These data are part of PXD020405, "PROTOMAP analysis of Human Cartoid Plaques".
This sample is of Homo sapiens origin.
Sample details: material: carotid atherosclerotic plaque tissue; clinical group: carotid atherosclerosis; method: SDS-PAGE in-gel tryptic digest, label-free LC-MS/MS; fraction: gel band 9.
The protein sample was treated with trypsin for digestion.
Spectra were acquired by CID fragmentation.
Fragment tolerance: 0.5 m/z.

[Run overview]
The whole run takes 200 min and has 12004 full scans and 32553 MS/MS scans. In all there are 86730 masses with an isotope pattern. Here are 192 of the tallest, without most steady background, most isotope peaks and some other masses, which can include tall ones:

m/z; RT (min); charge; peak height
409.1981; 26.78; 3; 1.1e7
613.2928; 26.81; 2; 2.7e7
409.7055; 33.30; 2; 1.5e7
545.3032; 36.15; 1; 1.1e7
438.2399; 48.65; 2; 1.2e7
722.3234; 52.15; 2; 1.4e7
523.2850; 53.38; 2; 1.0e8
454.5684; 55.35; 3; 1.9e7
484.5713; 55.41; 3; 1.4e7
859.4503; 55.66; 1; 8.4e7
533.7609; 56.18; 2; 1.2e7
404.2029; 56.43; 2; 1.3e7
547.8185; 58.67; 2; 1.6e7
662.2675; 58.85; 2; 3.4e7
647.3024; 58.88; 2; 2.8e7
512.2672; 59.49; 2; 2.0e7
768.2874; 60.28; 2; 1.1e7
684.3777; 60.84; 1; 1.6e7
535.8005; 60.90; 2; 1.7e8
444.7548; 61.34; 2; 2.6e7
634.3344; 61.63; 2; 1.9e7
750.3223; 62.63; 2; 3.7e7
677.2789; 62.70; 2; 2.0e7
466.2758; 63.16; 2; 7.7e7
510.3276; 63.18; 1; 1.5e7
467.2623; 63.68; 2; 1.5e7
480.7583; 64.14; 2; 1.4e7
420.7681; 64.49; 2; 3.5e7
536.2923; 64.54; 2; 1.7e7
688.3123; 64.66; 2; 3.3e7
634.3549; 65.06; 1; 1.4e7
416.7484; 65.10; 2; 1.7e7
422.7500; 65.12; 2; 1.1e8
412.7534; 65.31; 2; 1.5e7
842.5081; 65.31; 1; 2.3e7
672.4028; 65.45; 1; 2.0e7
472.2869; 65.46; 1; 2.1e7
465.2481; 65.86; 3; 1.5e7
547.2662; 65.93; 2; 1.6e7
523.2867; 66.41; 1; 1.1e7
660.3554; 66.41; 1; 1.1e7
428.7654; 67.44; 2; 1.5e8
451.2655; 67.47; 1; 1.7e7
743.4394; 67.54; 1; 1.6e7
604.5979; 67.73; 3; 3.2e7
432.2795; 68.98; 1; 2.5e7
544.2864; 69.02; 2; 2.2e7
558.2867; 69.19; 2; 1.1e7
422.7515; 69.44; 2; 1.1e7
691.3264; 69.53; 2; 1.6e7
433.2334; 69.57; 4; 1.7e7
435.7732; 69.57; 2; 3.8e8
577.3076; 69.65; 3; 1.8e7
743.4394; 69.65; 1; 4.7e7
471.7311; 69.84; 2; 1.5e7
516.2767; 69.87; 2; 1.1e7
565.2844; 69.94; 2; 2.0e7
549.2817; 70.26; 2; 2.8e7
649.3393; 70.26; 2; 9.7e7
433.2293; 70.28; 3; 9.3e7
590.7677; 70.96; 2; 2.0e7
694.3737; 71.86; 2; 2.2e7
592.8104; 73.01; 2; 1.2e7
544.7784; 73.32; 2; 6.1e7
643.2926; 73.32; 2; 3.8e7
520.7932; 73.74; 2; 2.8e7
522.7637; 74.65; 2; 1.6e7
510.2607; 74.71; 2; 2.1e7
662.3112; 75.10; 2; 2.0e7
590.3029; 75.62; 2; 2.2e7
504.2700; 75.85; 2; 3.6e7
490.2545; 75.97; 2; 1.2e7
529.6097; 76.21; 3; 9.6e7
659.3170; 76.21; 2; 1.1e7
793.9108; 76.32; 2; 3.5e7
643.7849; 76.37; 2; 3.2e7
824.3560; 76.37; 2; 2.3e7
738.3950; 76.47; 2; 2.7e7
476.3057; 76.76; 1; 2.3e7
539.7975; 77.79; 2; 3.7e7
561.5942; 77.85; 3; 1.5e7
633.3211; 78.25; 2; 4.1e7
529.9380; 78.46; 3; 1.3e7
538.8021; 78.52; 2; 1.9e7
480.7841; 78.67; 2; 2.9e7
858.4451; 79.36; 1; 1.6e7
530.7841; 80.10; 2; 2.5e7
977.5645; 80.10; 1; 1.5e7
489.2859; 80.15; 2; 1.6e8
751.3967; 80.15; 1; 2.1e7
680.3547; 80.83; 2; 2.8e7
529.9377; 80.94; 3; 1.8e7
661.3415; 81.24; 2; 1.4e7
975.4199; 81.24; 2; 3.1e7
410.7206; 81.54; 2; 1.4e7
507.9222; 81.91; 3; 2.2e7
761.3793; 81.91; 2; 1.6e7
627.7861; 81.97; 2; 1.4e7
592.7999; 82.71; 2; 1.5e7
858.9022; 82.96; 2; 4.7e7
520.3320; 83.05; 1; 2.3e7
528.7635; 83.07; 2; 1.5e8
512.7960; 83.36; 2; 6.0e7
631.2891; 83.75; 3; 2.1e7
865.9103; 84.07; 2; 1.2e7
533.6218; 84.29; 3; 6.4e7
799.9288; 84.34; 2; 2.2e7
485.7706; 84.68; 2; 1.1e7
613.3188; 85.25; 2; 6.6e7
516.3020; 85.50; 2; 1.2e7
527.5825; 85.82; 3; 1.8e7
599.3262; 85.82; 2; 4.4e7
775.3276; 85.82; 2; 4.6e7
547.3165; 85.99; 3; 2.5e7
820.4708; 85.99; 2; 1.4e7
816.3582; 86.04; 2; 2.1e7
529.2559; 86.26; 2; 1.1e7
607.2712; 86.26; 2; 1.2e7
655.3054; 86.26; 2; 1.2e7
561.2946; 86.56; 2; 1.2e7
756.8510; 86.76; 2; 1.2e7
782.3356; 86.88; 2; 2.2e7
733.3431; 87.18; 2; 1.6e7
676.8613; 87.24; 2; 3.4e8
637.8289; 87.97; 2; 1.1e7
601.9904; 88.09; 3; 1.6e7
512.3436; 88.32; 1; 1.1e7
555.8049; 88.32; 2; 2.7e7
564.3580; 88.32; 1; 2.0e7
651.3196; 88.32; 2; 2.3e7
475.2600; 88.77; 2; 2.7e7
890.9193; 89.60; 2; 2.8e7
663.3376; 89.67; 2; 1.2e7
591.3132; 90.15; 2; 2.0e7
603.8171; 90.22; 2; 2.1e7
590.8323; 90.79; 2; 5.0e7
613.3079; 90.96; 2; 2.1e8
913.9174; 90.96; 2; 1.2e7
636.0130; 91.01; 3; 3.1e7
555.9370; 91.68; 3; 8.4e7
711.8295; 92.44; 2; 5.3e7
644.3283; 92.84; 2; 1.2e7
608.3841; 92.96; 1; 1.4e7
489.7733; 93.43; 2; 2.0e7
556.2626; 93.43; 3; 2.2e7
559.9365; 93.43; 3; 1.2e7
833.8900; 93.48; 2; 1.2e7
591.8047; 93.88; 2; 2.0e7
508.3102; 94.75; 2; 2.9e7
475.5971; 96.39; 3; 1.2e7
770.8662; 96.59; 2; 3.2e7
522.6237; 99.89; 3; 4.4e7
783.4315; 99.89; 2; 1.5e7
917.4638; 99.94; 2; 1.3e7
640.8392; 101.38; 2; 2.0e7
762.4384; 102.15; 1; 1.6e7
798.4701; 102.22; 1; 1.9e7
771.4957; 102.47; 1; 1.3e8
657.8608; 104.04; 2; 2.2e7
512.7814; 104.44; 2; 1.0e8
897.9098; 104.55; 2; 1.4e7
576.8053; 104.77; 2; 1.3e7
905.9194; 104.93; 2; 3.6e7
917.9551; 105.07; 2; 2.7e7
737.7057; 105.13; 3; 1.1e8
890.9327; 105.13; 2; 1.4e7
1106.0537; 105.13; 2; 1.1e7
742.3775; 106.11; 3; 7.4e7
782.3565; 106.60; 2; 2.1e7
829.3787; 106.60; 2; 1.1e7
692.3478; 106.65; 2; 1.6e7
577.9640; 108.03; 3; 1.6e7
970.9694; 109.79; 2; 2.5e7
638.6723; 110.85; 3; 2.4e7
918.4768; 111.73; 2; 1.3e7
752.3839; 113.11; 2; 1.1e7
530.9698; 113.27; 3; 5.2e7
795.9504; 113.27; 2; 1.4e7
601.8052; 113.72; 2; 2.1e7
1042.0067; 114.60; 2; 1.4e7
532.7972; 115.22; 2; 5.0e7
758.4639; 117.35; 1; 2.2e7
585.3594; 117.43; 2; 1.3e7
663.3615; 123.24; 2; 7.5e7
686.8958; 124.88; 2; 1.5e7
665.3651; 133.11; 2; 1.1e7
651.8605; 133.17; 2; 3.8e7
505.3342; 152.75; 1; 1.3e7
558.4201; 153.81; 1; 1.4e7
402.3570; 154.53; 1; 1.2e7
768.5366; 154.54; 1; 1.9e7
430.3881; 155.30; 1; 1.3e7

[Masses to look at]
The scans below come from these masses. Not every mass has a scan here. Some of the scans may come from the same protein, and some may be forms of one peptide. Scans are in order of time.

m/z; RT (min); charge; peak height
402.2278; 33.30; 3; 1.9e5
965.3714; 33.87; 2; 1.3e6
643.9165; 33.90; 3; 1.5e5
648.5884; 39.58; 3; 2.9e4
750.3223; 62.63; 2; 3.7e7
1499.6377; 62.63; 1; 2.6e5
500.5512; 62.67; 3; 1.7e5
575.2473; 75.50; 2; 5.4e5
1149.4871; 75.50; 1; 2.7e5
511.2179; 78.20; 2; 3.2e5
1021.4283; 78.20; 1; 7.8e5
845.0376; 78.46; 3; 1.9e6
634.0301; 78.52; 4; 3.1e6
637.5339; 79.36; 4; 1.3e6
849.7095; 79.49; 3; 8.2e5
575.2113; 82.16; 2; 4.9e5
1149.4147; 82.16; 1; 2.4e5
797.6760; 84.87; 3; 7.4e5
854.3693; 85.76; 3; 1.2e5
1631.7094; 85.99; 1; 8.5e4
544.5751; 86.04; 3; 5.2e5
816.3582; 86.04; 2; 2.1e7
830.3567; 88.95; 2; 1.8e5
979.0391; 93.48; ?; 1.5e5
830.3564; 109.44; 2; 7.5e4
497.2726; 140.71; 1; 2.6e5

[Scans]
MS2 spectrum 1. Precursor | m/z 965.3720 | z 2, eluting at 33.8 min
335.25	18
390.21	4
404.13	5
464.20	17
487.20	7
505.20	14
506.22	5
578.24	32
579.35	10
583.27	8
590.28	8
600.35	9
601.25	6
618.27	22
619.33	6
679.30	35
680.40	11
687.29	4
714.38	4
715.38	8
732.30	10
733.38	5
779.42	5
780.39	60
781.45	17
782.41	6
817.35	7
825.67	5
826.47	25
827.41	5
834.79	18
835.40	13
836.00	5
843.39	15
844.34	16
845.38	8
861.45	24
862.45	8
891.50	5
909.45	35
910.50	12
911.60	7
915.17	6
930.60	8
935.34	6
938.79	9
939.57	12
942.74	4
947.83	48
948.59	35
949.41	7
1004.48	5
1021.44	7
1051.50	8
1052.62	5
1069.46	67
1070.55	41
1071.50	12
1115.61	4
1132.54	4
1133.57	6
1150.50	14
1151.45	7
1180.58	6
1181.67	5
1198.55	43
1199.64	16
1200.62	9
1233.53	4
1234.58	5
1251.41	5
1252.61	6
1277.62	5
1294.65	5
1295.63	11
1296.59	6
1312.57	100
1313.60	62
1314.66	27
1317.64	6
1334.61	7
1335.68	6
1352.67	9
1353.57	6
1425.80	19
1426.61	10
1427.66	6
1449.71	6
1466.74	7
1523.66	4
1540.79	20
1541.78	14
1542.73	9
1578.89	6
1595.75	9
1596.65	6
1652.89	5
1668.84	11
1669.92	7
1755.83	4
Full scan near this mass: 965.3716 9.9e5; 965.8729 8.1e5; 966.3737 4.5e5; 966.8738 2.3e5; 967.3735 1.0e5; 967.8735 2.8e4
Interpreted peaks: {"y2": 335.25, "y3": 464.20, "y4": 578.24, "y5": 679.30, "y6": 780.39, "y7": 909.45, "y8": 1069.46, "y9": 1198.55, "y10": 1312.57, "y11": 1425.80, "y12": 1540.79, "y13": 1668.84, "y13++": 834.79, "b3": 390.21, "b4": 505.20, "b5": 618.27, "b6": 732.30, "b7": 861.45, "b8": 1021.44, "b9": 1150.50, "b10": 1251.41, "b11": 1352.67, "b12": 1466.74, "b13": 1595.75, "b14": 1755.83, "y7-H2O": 891.50, "y8-H2O": 1051.50, "y9-H2O": 1180.58, "y10-H2O": 1294.65, "y10-NH3": 1295.63, "y12-NH3": 1523.66, "b4-H2O": 487.20, "b5-H2O": 600.35, "b6-H2O": 714.38, "b6-NH3": 715.38, "b7-H2O": 843.39, "b7-NH3": 844.34, "b8-NH3": 1004.48, "b9-H2O": 1132.54, "b9-NH3": 1133.57, "b10-H2O": 1233.53, "b10-NH3": 1234.58, "b11-H2O": 1334.61, "b12-NH3": 1449.71, "a5": 590.28, "b4 isotope": 506.22, "y4 isotope": 579.35, "b5 isotope": 619.33, "y5 isotope": 680.40, "b6 isotope": 733.38, "y6 isotope": 781.45, "b7-NH3 isotope": 845.38, "b7 isotope": 862.45, "y7 isotope": 910.50, "y8-H2O isotope": 1052.62, "y8 isotope": 1070.55, "b9 isotope": 1151.45, "y9 isotope": 1199.64, "y10-NH3 isotope": 1296.59, "y10 isotope": 1313.60, "b11 isotope": 1353.57, "y11 isotope": 1426.61, "y12 isotope": 1541.78, "b13 isotope": 1596.65, "y13 isotope": 1669.92}
Plausible peptides:
- TC(+57.02)QDINEC(+57.02)ETTNEC(+57.02)R - near certain
Source protein: EGF-containing fibulin-like extracellular matrix protein 1 (EFEMP1, Q12805)

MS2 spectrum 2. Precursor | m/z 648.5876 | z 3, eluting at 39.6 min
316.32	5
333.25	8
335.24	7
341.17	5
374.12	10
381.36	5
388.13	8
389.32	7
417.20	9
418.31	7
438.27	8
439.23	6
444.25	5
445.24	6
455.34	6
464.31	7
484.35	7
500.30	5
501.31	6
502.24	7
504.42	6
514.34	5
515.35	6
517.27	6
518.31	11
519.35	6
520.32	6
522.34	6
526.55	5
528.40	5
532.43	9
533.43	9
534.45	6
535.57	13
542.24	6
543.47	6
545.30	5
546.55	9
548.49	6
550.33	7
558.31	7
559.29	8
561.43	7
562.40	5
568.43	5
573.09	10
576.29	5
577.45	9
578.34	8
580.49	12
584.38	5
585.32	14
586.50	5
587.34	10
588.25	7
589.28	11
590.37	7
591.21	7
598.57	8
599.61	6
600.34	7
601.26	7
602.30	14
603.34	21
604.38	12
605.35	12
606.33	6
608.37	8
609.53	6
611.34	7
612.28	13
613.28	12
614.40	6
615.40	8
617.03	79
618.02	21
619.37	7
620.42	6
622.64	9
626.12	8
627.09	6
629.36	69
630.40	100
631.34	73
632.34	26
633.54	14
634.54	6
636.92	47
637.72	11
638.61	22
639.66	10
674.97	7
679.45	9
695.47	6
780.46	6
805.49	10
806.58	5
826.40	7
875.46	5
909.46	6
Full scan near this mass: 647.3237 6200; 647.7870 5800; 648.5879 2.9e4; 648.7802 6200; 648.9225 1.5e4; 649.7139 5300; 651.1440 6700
Interpreted peaks: -
Plausible peptides: no reliable match

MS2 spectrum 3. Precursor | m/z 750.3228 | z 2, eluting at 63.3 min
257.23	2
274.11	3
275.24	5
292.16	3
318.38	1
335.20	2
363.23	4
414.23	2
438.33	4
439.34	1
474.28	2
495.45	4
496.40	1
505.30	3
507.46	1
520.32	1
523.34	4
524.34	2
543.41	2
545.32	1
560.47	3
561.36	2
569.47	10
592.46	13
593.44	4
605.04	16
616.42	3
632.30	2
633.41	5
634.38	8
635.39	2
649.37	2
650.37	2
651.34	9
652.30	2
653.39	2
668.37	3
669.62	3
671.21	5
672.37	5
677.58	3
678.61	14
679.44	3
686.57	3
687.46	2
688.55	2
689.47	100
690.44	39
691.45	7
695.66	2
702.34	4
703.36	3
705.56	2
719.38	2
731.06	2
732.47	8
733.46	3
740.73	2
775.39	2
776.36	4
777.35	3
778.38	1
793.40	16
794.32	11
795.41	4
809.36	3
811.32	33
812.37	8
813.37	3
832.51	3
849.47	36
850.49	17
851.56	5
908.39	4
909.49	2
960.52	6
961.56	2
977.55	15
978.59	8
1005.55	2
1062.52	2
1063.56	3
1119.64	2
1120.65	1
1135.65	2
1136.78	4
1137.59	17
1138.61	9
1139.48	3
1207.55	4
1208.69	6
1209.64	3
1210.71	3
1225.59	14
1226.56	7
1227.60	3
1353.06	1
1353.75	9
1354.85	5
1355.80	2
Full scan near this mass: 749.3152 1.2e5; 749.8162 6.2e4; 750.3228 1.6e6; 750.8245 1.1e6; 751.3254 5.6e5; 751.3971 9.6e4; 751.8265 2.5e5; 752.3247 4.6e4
Interpreted peaks: {"y2": 275.24, "y3": 438.33, "y4": 495.45, "y5": 592.46, "y6": 689.47, "y7": 849.47, "y8": 977.55, "y9": 1137.59, "y9++": 569.47, "y10++": 605.04, "y11++": 678.61, "b3": 292.16, "b4": 363.23, "b5": 523.34, "b6": 651.34, "b7": 811.32, "b8": 908.39, "b9": 1005.55, "b10": 1062.52, "b11": 1225.59, "b12": 1353.75, "y7-NH3": 832.51, "y8-NH3": 960.52, "b5-H2O": 505.30, "b6-H2O": 633.41, "b6-NH3": 634.38, "b7-H2O": 793.40, "b11-H2O": 1207.55, "y3 isotope": 439.34, "y4 isotope": 496.40, "b5 isotope": 524.34, "y5 isotope": 593.44, "b6-NH3 isotope": 635.39, "b6 isotope": 652.30, "y6 isotope": 690.44, "b7 isotope": 812.37, "y7 isotope": 850.49, "b8 isotope": 909.49, "y8-NH3 isotope": 961.56, "y8 isotope": 978.59, "y9 isotope": 1138.61, "b11 isotope": 1226.56, "b12 isotope": 1354.85}
Plausible peptides:
- GSFAC(+57.02)QC(+57.02)PPGYQK - near certain
Source protein: EGF-containing fibulin-like extracellular matrix protein 1 (EFEMP1, Q12805)

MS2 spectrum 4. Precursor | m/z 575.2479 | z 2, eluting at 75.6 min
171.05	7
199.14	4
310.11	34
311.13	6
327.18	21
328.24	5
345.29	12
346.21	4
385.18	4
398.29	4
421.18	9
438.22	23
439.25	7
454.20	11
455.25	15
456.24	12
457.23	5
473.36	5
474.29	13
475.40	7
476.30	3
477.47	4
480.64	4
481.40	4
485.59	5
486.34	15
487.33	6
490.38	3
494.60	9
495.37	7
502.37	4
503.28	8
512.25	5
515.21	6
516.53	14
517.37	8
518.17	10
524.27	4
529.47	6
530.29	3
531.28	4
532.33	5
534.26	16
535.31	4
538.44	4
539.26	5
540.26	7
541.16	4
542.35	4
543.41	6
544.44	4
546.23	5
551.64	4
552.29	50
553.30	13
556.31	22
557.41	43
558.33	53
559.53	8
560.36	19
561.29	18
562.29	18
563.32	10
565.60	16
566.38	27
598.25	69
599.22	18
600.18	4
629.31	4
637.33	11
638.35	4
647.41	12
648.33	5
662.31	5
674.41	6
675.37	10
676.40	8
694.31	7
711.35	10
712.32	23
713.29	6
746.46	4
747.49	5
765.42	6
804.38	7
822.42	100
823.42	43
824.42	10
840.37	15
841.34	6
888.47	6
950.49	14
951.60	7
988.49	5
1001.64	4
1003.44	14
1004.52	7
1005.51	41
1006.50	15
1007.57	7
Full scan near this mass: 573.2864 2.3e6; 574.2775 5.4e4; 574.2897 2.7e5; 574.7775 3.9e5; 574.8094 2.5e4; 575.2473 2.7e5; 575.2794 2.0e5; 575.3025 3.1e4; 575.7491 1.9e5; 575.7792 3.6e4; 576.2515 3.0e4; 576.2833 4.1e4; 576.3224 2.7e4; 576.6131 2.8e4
Interpreted peaks: {"y2": 310.11, "y3": 438.22, "y4": 598.25, "y5": 711.35, "b5": 552.29, "b6": 712.32, "b7": 840.37, "b8": 1003.44, "b2-H2O": 171.05, "b5-H2O": 534.26, "b7-H2O": 822.42, "a5": 524.27, "b4-H2O or y3-NH3": 421.18, "precursor-H2O++": 566.38, "b5-H2O isotope": 535.31, "b5 isotope": 553.30, "y4 isotope": 599.22, "b6 isotope": 713.29, "b7-H2O isotope": 823.42, "b7 isotope": 841.34, "b8 isotope": 1004.52}
Plausible peptides:
- TSSYLC(+57.02)QYQ - near certain
Source protein: EGF-containing fibulin-like extracellular matrix protein 1 (EFEMP1, Q12805)

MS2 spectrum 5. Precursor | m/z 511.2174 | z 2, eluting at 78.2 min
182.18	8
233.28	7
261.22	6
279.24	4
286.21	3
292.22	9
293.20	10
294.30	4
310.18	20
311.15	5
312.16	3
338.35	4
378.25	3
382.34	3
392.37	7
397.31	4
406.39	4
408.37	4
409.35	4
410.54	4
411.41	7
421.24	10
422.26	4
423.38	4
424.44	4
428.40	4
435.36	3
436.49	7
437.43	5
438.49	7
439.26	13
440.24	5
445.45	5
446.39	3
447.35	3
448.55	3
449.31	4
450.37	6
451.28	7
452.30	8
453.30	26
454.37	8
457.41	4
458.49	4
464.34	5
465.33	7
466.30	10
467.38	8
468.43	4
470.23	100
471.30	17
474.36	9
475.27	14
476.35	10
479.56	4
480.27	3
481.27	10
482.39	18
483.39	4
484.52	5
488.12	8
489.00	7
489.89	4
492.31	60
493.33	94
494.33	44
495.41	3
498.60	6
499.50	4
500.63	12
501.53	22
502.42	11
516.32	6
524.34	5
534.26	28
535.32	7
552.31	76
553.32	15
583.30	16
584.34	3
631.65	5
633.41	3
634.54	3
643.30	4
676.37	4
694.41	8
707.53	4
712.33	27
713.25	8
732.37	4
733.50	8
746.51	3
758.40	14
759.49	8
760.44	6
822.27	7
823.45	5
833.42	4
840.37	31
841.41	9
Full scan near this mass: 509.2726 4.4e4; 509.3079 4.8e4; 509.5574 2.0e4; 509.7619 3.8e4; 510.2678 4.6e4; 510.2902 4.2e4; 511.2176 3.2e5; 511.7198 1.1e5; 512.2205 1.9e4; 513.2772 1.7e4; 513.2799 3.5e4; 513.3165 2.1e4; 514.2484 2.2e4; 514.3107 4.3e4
Against scan 4, this peptide measures about 128.06 Da lighter. Recurring here: that scan's b5, b6 and b7. Moved by the same mass: scan 4's y2 to 182.18 (y1 here), y3 to 310.18 (y2 here), y4 to 470.23 (y3 here), y5 to 583.30 (y4 here).
Interpreted peaks: {"y1": 182.18, "y2": 310.18, "y3": 470.23, "y4": 583.30, "y6": 833.42, "b4": 439.26, "b5": 552.31, "b6": 712.33, "b7": 840.37, "y2-H2O": 292.22, "y2-NH3": 293.20, "b4-H2O": 421.24, "b5-H2O": 534.26, "b6-H2O": 694.41, "b4-H2O isotope": 422.26, "b4 isotope": 440.24, "y3 isotope": 471.30, "b5-H2O isotope": 535.32, "b5 isotope": 553.32, "y4 isotope": 584.34, "b6 isotope": 713.25, "b7 isotope": 841.41}
Plausible peptides:
- TSSYLC(+57.02)QY - near certain
Source protein: EGF-containing fibulin-like extracellular matrix protein 1 (EFEMP1, Q12805)

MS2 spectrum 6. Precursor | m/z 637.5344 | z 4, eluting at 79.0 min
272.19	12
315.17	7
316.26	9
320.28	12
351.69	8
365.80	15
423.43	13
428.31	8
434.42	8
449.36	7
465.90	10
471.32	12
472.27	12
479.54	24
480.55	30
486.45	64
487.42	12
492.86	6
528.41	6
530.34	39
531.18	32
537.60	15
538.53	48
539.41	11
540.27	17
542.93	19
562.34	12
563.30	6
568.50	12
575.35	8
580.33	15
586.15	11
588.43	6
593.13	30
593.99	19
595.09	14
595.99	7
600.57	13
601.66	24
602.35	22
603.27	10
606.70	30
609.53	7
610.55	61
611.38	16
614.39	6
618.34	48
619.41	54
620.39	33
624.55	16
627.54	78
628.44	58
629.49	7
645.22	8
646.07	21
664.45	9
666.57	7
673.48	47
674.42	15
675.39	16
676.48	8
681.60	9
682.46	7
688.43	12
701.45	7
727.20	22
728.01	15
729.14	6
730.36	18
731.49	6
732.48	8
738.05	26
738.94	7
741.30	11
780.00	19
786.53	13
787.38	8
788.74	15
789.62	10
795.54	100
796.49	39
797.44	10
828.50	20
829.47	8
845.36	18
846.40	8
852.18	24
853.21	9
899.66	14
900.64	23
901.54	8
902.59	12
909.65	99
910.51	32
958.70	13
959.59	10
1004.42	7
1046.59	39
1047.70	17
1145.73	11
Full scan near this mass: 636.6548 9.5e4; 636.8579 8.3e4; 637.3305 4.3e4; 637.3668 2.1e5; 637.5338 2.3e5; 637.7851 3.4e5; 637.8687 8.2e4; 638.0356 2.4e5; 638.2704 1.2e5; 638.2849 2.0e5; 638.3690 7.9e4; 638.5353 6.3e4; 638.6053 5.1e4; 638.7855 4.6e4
Interpreted peaks: {"y4": 614.39, "y8++": 542.93, "y10++": 673.48, "y10+++": 449.36, "y11++": 738.05, "y12++": 795.54, "y13++": 852.18, "y14++": 909.65, "b4": 471.32, "b5++": 316.26, "b6": 730.36, "b6++": 365.80, "b7": 845.36, "b7++": 423.43, "b10++": 601.66, "b12++": 732.48, "a3": 315.17, "y7++ or y11-H2O+++": 486.45, "b6 isotope": 731.49, "b7 isotope": 846.40}
Plausible peptides:
- RGEQC(+57.02)VDIDEC(+57.02)TIPPYC(+57.02)HQR(+14.02) - likely
Source protein: EGF-containing fibulin-like extracellular matrix protein 1 (EFEMP1, Q12805), if the peptide is right

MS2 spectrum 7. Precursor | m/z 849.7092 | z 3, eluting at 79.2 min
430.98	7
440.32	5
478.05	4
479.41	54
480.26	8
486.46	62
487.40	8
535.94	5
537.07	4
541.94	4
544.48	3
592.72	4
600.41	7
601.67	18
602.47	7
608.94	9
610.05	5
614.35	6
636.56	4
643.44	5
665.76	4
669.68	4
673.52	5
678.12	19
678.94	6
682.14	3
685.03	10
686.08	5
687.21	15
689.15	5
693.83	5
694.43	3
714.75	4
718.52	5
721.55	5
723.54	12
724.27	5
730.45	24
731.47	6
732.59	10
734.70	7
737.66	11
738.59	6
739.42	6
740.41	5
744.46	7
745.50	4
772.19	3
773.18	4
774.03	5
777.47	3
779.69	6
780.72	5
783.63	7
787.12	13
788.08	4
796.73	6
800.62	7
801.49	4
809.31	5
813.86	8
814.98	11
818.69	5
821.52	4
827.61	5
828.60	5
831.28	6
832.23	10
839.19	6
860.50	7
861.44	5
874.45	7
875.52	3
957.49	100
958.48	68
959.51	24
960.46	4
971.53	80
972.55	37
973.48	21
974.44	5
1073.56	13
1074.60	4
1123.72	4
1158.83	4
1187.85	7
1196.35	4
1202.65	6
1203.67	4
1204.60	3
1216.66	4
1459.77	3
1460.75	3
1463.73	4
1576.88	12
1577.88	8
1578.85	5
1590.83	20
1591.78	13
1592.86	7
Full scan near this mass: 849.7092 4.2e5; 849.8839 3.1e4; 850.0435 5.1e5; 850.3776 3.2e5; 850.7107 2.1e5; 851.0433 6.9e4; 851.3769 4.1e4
Interpreted peaks: {"y3": 440.32, "y4": 600.41, "y6": 860.50, "y7": 957.49, "y7++": 479.41, "y10++": 673.52, "y11++": 737.66, "b6": 730.45, "b9": 1073.56, "b10": 1202.65, "b10++": 601.67, "b12++": 739.42, "b13": 1590.83, "y11-H2O+++": 486.46, "b5-NH3": 614.35, "b13-H2O++ or y12-NH3++": 787.12, "b6 isotope": 731.47, "y6 isotope": 861.44, "b9 isotope": 1074.60, "b10 isotope": 1203.67, "b13 isotope": 1591.78}
Plausible peptides:
- RGEQC(+57.02)VDIDEC(+71.04)TIPPYC(+57.02)HQR - very likely
Source protein: EGF-containing fibulin-like extracellular matrix protein 1 (EFEMP1, Q12805)

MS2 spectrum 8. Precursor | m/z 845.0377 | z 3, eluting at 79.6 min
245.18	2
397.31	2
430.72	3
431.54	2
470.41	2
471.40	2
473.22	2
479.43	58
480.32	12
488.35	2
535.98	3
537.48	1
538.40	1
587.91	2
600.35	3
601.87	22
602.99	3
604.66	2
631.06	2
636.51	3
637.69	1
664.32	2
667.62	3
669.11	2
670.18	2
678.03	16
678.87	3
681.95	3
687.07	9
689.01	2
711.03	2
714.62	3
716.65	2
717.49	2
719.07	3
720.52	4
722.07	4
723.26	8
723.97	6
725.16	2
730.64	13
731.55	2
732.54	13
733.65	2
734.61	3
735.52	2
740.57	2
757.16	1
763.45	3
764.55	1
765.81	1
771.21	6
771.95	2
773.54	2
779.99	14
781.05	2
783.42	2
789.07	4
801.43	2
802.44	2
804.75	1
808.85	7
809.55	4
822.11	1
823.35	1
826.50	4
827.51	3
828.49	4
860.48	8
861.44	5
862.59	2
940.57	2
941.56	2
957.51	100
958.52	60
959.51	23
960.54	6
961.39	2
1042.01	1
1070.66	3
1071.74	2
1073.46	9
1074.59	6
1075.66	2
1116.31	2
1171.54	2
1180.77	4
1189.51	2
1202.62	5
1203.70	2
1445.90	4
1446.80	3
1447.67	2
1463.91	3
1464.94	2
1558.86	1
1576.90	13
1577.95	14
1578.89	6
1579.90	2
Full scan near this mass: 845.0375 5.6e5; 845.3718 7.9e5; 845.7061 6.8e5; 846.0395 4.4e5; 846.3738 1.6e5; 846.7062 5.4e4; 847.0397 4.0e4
Relative to scan 7, this peptide measures about 14.01 Da lighter. Recurring here: that scan's b9, b10, b10++, y4, y6, y7 and y7++. Moved by the same mass, divided by the ion's charge: that scan's b12++ to 732.54, b13 to 1576.90.
Interpreted peaks: {"y4": 600.35, "y5": 763.45, "y6": 860.48, "y7": 957.51, "y7++": 479.43, "y8": 1070.66, "y8++": 535.98, "b9": 1073.46, "b10": 1202.62, "b10++": 601.87, "b11++": 681.95, "b12++": 732.54, "b13": 1576.90, "y11++ or b6": 730.64, "b13-H2O++ or y12-NH3++": 779.99, "y5 isotope": 764.55, "y6 isotope": 861.44, "y8 isotope": 1071.74, "b9 isotope": 1074.59, "b10 isotope": 1203.70, "b13 isotope": 1577.95}
Plausible peptides:
- RGEQC(+57.02)VDIDEC(+57.02)TIPPYC(+57.02)HQR - near certain
Source protein: EGF-containing fibulin-like extracellular matrix protein 1 (EFEMP1, Q12805)

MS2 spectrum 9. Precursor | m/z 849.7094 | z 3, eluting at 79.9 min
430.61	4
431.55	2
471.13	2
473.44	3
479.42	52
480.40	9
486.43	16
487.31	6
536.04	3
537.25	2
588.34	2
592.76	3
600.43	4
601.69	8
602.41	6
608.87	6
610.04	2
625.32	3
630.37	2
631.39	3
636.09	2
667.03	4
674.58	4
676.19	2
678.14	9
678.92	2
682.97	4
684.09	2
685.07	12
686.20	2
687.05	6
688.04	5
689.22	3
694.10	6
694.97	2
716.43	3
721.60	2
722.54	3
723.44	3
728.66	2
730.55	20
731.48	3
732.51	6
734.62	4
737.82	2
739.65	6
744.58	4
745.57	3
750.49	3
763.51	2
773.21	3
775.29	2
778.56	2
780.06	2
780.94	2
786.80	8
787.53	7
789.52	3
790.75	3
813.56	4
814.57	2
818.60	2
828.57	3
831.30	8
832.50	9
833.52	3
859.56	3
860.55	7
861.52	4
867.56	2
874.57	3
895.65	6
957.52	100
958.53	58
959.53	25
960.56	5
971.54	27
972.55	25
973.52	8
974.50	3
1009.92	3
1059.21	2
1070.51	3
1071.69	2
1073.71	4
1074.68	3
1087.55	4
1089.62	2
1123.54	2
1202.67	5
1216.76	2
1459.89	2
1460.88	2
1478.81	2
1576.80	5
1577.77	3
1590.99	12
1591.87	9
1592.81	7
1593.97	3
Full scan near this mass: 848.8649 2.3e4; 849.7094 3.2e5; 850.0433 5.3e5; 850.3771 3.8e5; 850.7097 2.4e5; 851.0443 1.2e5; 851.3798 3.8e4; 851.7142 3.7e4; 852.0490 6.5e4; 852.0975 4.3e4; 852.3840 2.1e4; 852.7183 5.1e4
Interpreted peaks: -
Plausible peptides: not identified

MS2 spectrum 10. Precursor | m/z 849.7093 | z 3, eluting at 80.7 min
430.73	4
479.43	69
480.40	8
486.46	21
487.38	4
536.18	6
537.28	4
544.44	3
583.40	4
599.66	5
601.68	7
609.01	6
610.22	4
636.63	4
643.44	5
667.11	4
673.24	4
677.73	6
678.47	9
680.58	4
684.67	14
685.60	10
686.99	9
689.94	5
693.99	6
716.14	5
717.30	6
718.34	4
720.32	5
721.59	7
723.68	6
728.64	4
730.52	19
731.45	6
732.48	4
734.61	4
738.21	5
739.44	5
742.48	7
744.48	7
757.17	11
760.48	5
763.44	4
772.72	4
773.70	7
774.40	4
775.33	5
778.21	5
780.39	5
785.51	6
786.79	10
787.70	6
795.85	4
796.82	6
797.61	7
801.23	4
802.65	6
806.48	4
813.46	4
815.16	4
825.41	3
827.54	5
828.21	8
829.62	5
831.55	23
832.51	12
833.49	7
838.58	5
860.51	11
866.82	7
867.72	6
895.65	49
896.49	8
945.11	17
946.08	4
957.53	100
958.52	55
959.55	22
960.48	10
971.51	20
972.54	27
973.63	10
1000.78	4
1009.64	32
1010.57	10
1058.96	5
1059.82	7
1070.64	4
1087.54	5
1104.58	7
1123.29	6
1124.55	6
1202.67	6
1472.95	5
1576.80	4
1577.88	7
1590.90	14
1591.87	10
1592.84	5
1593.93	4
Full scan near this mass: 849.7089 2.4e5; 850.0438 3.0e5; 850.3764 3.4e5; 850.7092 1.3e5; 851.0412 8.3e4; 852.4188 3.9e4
Interpreted peaks: -
Plausible peptides: no reliable match

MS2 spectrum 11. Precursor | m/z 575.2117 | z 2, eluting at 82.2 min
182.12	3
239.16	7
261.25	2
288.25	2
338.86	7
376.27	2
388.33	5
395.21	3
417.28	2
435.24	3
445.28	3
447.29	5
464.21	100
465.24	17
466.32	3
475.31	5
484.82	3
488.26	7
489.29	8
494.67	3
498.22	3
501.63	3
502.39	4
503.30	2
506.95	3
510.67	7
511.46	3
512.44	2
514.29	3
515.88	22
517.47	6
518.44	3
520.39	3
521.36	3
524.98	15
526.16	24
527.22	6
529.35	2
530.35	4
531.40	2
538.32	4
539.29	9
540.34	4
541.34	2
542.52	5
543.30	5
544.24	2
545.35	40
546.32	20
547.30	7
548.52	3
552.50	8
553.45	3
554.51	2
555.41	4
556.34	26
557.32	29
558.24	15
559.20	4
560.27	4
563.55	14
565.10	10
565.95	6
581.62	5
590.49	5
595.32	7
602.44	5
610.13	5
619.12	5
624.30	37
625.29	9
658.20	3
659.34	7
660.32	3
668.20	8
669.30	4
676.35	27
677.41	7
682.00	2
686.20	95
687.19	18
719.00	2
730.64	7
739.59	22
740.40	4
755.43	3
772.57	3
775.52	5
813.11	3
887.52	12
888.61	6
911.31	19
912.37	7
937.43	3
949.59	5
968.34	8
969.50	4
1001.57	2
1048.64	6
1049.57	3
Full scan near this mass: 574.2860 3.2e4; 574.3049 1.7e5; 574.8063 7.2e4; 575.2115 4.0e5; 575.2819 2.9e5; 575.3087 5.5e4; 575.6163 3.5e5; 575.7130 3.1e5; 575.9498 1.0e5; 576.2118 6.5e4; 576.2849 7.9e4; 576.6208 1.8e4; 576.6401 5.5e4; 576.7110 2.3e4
Interpreted peaks: {"y1": 182.12, "y2": 239.16, "y4": 464.21, "y5": 624.30, "b3": 395.21, "b4": 526.16, "b5": 686.20, "b7": 911.31, "b8": 968.34, "b5-H2O": 668.20, "y4 isotope": 465.24, "b4 isotope": 527.22, "y5 isotope": 625.29, "b5-H2O isotope": 669.30, "b5 isotope": 687.19, "b7 isotope": 912.37, "b8 isotope": 969.50}
Plausible peptides:
- FSC(+57.02)MC(+57.02)PQGY - near certain
Source protein: EGF-containing fibulin-like extracellular matrix protein 1 (EFEMP1, Q12805)

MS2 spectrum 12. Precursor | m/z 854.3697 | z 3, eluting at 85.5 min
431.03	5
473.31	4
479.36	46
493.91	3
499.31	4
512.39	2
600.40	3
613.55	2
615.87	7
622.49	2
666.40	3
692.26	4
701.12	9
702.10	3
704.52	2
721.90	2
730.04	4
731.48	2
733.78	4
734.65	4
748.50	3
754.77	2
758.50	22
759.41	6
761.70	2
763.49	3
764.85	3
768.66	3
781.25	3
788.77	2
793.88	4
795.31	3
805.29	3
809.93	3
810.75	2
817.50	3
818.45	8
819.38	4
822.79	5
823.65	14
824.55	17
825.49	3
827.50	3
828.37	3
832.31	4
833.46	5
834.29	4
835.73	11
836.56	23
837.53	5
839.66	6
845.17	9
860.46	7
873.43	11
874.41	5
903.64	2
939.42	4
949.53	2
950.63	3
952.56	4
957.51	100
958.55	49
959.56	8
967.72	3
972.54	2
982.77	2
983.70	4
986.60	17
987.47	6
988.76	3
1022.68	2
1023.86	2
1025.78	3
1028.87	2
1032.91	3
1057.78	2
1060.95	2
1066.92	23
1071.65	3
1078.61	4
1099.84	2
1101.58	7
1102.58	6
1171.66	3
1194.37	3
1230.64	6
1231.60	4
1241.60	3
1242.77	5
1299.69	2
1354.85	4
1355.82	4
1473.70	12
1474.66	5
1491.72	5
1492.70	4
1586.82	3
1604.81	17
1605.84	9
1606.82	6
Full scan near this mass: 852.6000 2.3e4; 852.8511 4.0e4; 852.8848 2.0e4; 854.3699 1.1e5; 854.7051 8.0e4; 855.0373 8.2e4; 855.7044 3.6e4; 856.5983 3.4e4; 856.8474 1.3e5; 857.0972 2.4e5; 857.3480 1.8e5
Against scan 8, this peptide measures about 28.00 Da heavier. Recurring here: scan 8's y4, y5, y6, y7 and y7++. Moved by the same mass, divided by the ion's charge: scan 8's b9 to 1101.58, b10 to 1230.64, b10++ to 615.87, b13 to 1604.81.
Interpreted peaks: {"y4": 600.40, "y5": 763.49, "y6": 860.46, "y7": 957.51, "y7++": 479.36, "y9": 1171.66, "y10++": 666.40, "y13++": 845.17, "b4": 499.31, "b6": 758.50, "b7": 873.43, "b8": 986.60, "b9": 1101.58, "b10": 1230.64, "b10++": 615.87, "b12": 1491.72, "b13": 1604.81, "b12-H2O": 1473.70, "b6 isotope": 759.41, "b7 isotope": 874.41, "y7 isotope": 958.55, "b8 isotope": 987.47, "b9 isotope": 1102.58, "b10 isotope": 1231.60, "b12 isotope": 1492.70, "b13 isotope": 1605.84}
Plausible peptides:
- (+27.99)-RGEQC(+57.02)VDIDEC(+57.02)TIPPYC(+57.02)HQR - likely
Source protein: EGF-containing fibulin-like extracellular matrix protein 1 (EFEMP1, Q12805), if the peptide is right

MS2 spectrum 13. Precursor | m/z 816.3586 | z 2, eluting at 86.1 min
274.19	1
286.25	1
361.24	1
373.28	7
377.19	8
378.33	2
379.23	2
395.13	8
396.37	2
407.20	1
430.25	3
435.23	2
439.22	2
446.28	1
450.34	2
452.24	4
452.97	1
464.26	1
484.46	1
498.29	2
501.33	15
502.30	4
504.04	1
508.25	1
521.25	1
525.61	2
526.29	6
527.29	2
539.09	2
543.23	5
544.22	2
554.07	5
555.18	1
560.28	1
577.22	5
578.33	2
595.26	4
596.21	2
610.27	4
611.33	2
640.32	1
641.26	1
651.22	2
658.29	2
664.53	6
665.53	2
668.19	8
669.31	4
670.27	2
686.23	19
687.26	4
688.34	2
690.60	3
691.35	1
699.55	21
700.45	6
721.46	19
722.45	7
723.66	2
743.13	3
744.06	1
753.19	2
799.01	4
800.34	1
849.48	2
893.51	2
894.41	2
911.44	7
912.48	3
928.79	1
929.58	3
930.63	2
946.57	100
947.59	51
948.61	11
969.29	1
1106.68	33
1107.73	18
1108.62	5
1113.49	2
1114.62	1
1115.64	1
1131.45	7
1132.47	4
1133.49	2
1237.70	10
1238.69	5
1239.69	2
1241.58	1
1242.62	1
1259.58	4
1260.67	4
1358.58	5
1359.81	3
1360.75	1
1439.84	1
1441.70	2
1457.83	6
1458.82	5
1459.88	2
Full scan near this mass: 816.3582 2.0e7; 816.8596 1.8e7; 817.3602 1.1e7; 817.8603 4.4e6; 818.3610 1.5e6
Compared with scan 11, the neutral mass is about 482.29 Da heavier. Shared peaks include scan 11's b3, b4, b5 and b7. Moved by the same mass: that scan's y1 to 664.53 (y5 here), y2 to 721.46 (y6 here), y4 to 946.57 (y8 here), y5 to 1106.68 (y9 here).
Interpreted peaks: {"y3": 373.28, "y4": 501.33, "y5": 664.53, "y6": 721.46, "y7": 849.48, "y8": 946.57, "y9": 1106.68, "y9++": 554.07, "y10": 1237.70, "y11++": 699.55, "y12++": 743.13, "b3": 395.13, "b4": 526.29, "b5": 686.23, "b7": 911.44, "b9": 1131.45, "b10": 1259.58, "b11": 1358.58, "b12": 1457.83, "y8-NH3": 929.58, "b3-H2O": 377.19, "b5-H2O": 668.19, "b7-H2O": 893.51, "a5": 658.29, "b3-H2O isotope": 378.33, "y4 isotope": 502.30, "b4 isotope": 527.29, "y5 isotope": 665.53, "b5-H2O isotope": 669.31, "b5 isotope": 687.26, "y6 isotope": 722.45, "b7 isotope": 912.48, "y8-NH3 isotope": 930.63, "y8 isotope": 947.59, "y9 isotope": 1107.73, "b9 isotope": 1132.47, "y10 isotope": 1238.69, "b10 isotope": 1260.67, "b12 isotope": 1458.82}
Plausible peptides:
- FSC(+57.02)MC(+57.02)PQGYQVVR - near certain
Source protein: EGF-containing fibulin-like extracellular matrix protein 1 (EFEMP1, Q12805)

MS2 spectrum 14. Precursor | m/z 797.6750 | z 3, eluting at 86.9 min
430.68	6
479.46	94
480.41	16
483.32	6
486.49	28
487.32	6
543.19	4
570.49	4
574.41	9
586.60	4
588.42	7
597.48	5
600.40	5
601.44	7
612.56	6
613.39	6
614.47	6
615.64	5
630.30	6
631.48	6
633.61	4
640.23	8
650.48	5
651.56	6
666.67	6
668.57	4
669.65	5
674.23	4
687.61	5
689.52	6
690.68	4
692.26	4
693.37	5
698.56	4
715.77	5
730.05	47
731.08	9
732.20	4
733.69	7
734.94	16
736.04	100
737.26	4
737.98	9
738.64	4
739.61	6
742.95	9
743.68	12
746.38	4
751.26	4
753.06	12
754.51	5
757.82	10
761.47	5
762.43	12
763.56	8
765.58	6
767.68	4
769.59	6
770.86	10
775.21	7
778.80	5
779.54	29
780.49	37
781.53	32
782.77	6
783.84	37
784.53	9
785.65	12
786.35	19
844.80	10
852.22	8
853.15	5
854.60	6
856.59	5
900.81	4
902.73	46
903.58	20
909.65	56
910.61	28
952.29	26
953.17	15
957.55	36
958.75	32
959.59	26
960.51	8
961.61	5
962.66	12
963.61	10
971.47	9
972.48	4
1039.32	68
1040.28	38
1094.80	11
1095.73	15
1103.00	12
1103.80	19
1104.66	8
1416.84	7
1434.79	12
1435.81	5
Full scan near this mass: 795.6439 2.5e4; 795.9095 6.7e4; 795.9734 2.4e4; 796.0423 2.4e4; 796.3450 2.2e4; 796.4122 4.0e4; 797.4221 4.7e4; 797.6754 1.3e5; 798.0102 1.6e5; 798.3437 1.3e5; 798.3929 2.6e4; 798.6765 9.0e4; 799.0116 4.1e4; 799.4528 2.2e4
Interpreted peaks: -
Plausible peptides: no peptide assigned

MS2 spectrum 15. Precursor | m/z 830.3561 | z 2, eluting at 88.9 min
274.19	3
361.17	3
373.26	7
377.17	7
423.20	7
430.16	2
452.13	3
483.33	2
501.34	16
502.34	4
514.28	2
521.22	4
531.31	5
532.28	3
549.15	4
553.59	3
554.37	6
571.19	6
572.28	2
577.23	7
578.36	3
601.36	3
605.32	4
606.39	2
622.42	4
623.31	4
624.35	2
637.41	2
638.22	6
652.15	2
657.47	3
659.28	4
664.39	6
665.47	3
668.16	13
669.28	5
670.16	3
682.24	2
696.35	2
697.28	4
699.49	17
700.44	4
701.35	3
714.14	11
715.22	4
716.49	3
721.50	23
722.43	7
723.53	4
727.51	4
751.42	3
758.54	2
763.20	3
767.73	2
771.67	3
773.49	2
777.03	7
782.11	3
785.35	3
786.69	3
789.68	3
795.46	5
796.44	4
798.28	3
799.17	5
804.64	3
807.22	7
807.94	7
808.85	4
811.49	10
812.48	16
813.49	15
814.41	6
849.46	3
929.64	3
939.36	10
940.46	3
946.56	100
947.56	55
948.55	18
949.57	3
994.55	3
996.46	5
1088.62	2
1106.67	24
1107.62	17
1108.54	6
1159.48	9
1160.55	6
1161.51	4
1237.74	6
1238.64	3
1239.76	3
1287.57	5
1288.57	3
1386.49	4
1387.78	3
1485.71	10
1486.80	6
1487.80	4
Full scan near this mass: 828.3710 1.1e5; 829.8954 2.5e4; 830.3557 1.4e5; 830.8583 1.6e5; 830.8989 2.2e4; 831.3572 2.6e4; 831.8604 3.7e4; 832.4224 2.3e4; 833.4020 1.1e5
Compared with scan 13, this peptide measures about 27.99 Da heavier. Shared peaks include scan 13's y4, y5, y6, y7, y8, y9, y10 and y11++. Moved by the same mass: that scan's b3 to 423.20, b5 to 714.14, b7 to 939.36, b9 to 1159.48, b10 to 1287.57.
Interpreted peaks: {"y2": 274.19, "y3": 373.26, "y4": 501.34, "y5": 664.39, "y6": 721.50, "y7": 849.46, "y8": 946.56, "y9": 1106.67, "y10": 1237.74, "y11++": 699.49, "b3": 423.20, "b5": 714.14, "b6": 811.49, "b7": 939.36, "b8": 996.46, "b9": 1159.48, "b10": 1287.57, "b11": 1386.49, "b12": 1485.71, "y4-H2O": 483.33, "y8-NH3": 929.64, "y9-H2O": 1088.62, "b5-H2O": 696.35, "y4 isotope": 502.34, "y5 isotope": 665.47, "b5 isotope": 715.22, "y6 isotope": 722.43, "b7 isotope": 940.46, "y8 isotope": 947.56, "y9 isotope": 1107.62, "b9 isotope": 1160.55, "y10 isotope": 1238.64, "b10 isotope": 1288.57, "b12 isotope": 1486.80}
Plausible peptides:
- (+27.99)-FSC(+57.02)MC(+57.02)PQGYQVVR - likely
- FS(+27.99)C(+57.02)MC(+57.02)PQGYQVVR - long shot
Positional isomers that this scan does not fully resolve.
Source protein: EGF-containing fibulin-like extracellular matrix protein 1 (EFEMP1, Q12805)

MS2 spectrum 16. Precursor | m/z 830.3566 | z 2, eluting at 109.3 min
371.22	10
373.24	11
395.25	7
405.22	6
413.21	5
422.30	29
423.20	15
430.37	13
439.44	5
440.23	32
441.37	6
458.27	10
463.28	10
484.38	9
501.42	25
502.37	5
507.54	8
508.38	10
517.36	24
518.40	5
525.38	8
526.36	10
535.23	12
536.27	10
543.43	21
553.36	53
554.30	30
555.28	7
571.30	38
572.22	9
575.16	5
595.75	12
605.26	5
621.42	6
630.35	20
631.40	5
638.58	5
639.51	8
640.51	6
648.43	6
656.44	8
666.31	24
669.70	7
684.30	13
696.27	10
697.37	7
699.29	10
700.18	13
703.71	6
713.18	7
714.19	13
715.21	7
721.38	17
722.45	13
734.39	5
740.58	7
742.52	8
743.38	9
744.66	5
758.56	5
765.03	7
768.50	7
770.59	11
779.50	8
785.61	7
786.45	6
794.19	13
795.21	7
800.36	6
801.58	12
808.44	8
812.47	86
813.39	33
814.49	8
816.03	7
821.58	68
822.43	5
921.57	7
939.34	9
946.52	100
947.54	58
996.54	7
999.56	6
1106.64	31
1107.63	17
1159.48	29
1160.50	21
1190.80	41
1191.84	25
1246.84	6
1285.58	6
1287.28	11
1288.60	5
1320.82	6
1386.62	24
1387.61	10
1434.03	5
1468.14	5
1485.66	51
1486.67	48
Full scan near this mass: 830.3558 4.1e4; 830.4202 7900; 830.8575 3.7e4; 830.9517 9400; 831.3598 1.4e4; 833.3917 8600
Compared with scan 13, this peptide measures about 28.00 Da heavier. Shared peaks include scan 13's y3, y4, y6, y8, y9 and y11++. Moved by the same mass: that scan's b3 to 423.20, b4 to 554.30, b5 to 714.19, b7 to 939.34, b9 to 1159.48.
Interpreted peaks: {"y3": 373.24, "y4": 501.42, "y6": 721.38, "y8": 946.52, "y9": 1106.64, "y11++": 699.29, "b3": 423.20, "b4": 554.30, "b5": 714.19, "b7": 939.34, "b8": 996.54, "b9": 1159.48, "b11": 1386.62, "b12": 1485.66, "y4-NH3": 484.38, "b3-H2O": 405.22, "b5-H2O": 696.27, "a3": 395.25, "precursor-H2O++": 821.58, "y4 isotope": 502.37, "b4 isotope": 555.28, "b5 isotope": 715.21, "y8 isotope": 947.54, "y9 isotope": 1107.63, "b9 isotope": 1160.50, "b11 isotope": 1387.61, "b12 isotope": 1486.67}
Plausible peptides:
- (+27.99)-FSC(+57.02)MC(+57.02)PQGYQVVR - likely
- FS(+27.99)C(+57.02)MC(+57.02)PQGYQVVR - long shot
Positional isomers that this scan does not fully resolve.
Source protein: EGF-containing fibulin-like extracellular matrix protein 1 (EFEMP1, Q12805)

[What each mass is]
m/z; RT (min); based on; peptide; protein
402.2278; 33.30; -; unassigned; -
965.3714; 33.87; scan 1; TC(+57.02)QDINEC(+57.02)ETTNEC(+57.02)R; EFEMP1
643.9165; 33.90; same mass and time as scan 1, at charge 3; TC(+57.02)QDINEC(+57.02)ETTNEC(+57.02)R; EFEMP1
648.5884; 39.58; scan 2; unassigned; -
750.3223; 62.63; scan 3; GSFAC(+57.02)QC(+57.02)PPGYQK; EFEMP1
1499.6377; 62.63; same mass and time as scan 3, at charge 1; GSFAC(+57.02)QC(+57.02)PPGYQK; EFEMP1
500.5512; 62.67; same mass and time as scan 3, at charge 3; GSFAC(+57.02)QC(+57.02)PPGYQK; EFEMP1
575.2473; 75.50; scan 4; TSSYLC(+57.02)QYQ; EFEMP1
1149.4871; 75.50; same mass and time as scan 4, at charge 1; TSSYLC(+57.02)QYQ; EFEMP1
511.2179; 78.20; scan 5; TSSYLC(+57.02)QY; EFEMP1
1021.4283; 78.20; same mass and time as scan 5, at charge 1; TSSYLC(+57.02)QY; EFEMP1
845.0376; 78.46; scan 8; RGEQC(+57.02)VDIDEC(+57.02)TIPPYC(+57.02)HQR; EFEMP1
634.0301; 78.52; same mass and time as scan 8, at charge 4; RGEQC(+57.02)VDIDEC(+57.02)TIPPYC(+57.02)HQR; EFEMP1
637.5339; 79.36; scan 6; RGEQC(+57.02)VDIDEC(+57.02)TIPPYC(+57.02)HQR(+14.02) (uncertain); EFEMP1, if the peptide is right
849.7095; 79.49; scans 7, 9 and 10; RGEQC(+57.02)VDIDEC(+71.04)TIPPYC(+57.02)HQR; EFEMP1
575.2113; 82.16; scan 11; FSC(+57.02)MC(+57.02)PQGY; EFEMP1
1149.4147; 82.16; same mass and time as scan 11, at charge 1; FSC(+57.02)MC(+57.02)PQGY; EFEMP1
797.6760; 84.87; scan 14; unassigned; -
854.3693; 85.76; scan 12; (+27.99)-RGEQC(+57.02)VDIDEC(+57.02)TIPPYC(+57.02)HQR (uncertain); EFEMP1, if the peptide is right
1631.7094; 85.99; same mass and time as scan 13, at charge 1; FSC(+57.02)MC(+57.02)PQGYQVVR; EFEMP1
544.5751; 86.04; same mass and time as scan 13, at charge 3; FSC(+57.02)MC(+57.02)PQGYQVVR; EFEMP1
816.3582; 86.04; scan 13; FSC(+57.02)MC(+57.02)PQGYQVVR; EFEMP1
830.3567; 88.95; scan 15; (+27.99)-FSC(+57.02)MC(+57.02)PQGYQVVR (site uncertain); EFEMP1
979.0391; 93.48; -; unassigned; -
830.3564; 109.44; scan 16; (+27.99)-FSC(+57.02)MC(+57.02)PQGYQVVR (site uncertain); EFEMP1
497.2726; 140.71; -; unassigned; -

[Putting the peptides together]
- Scans 1, 3, 4, 5, 7, 8, 11, 13, 15 and 16: 7 peptides of EGF-containing fibulin-like extracellular matrix protein 1 (EFEMP1, Q12805). These scans cover residues 195-227, 300-308, 316-328 and 331-345 of its 493 residues. Scans 6 and 12 may belong here too.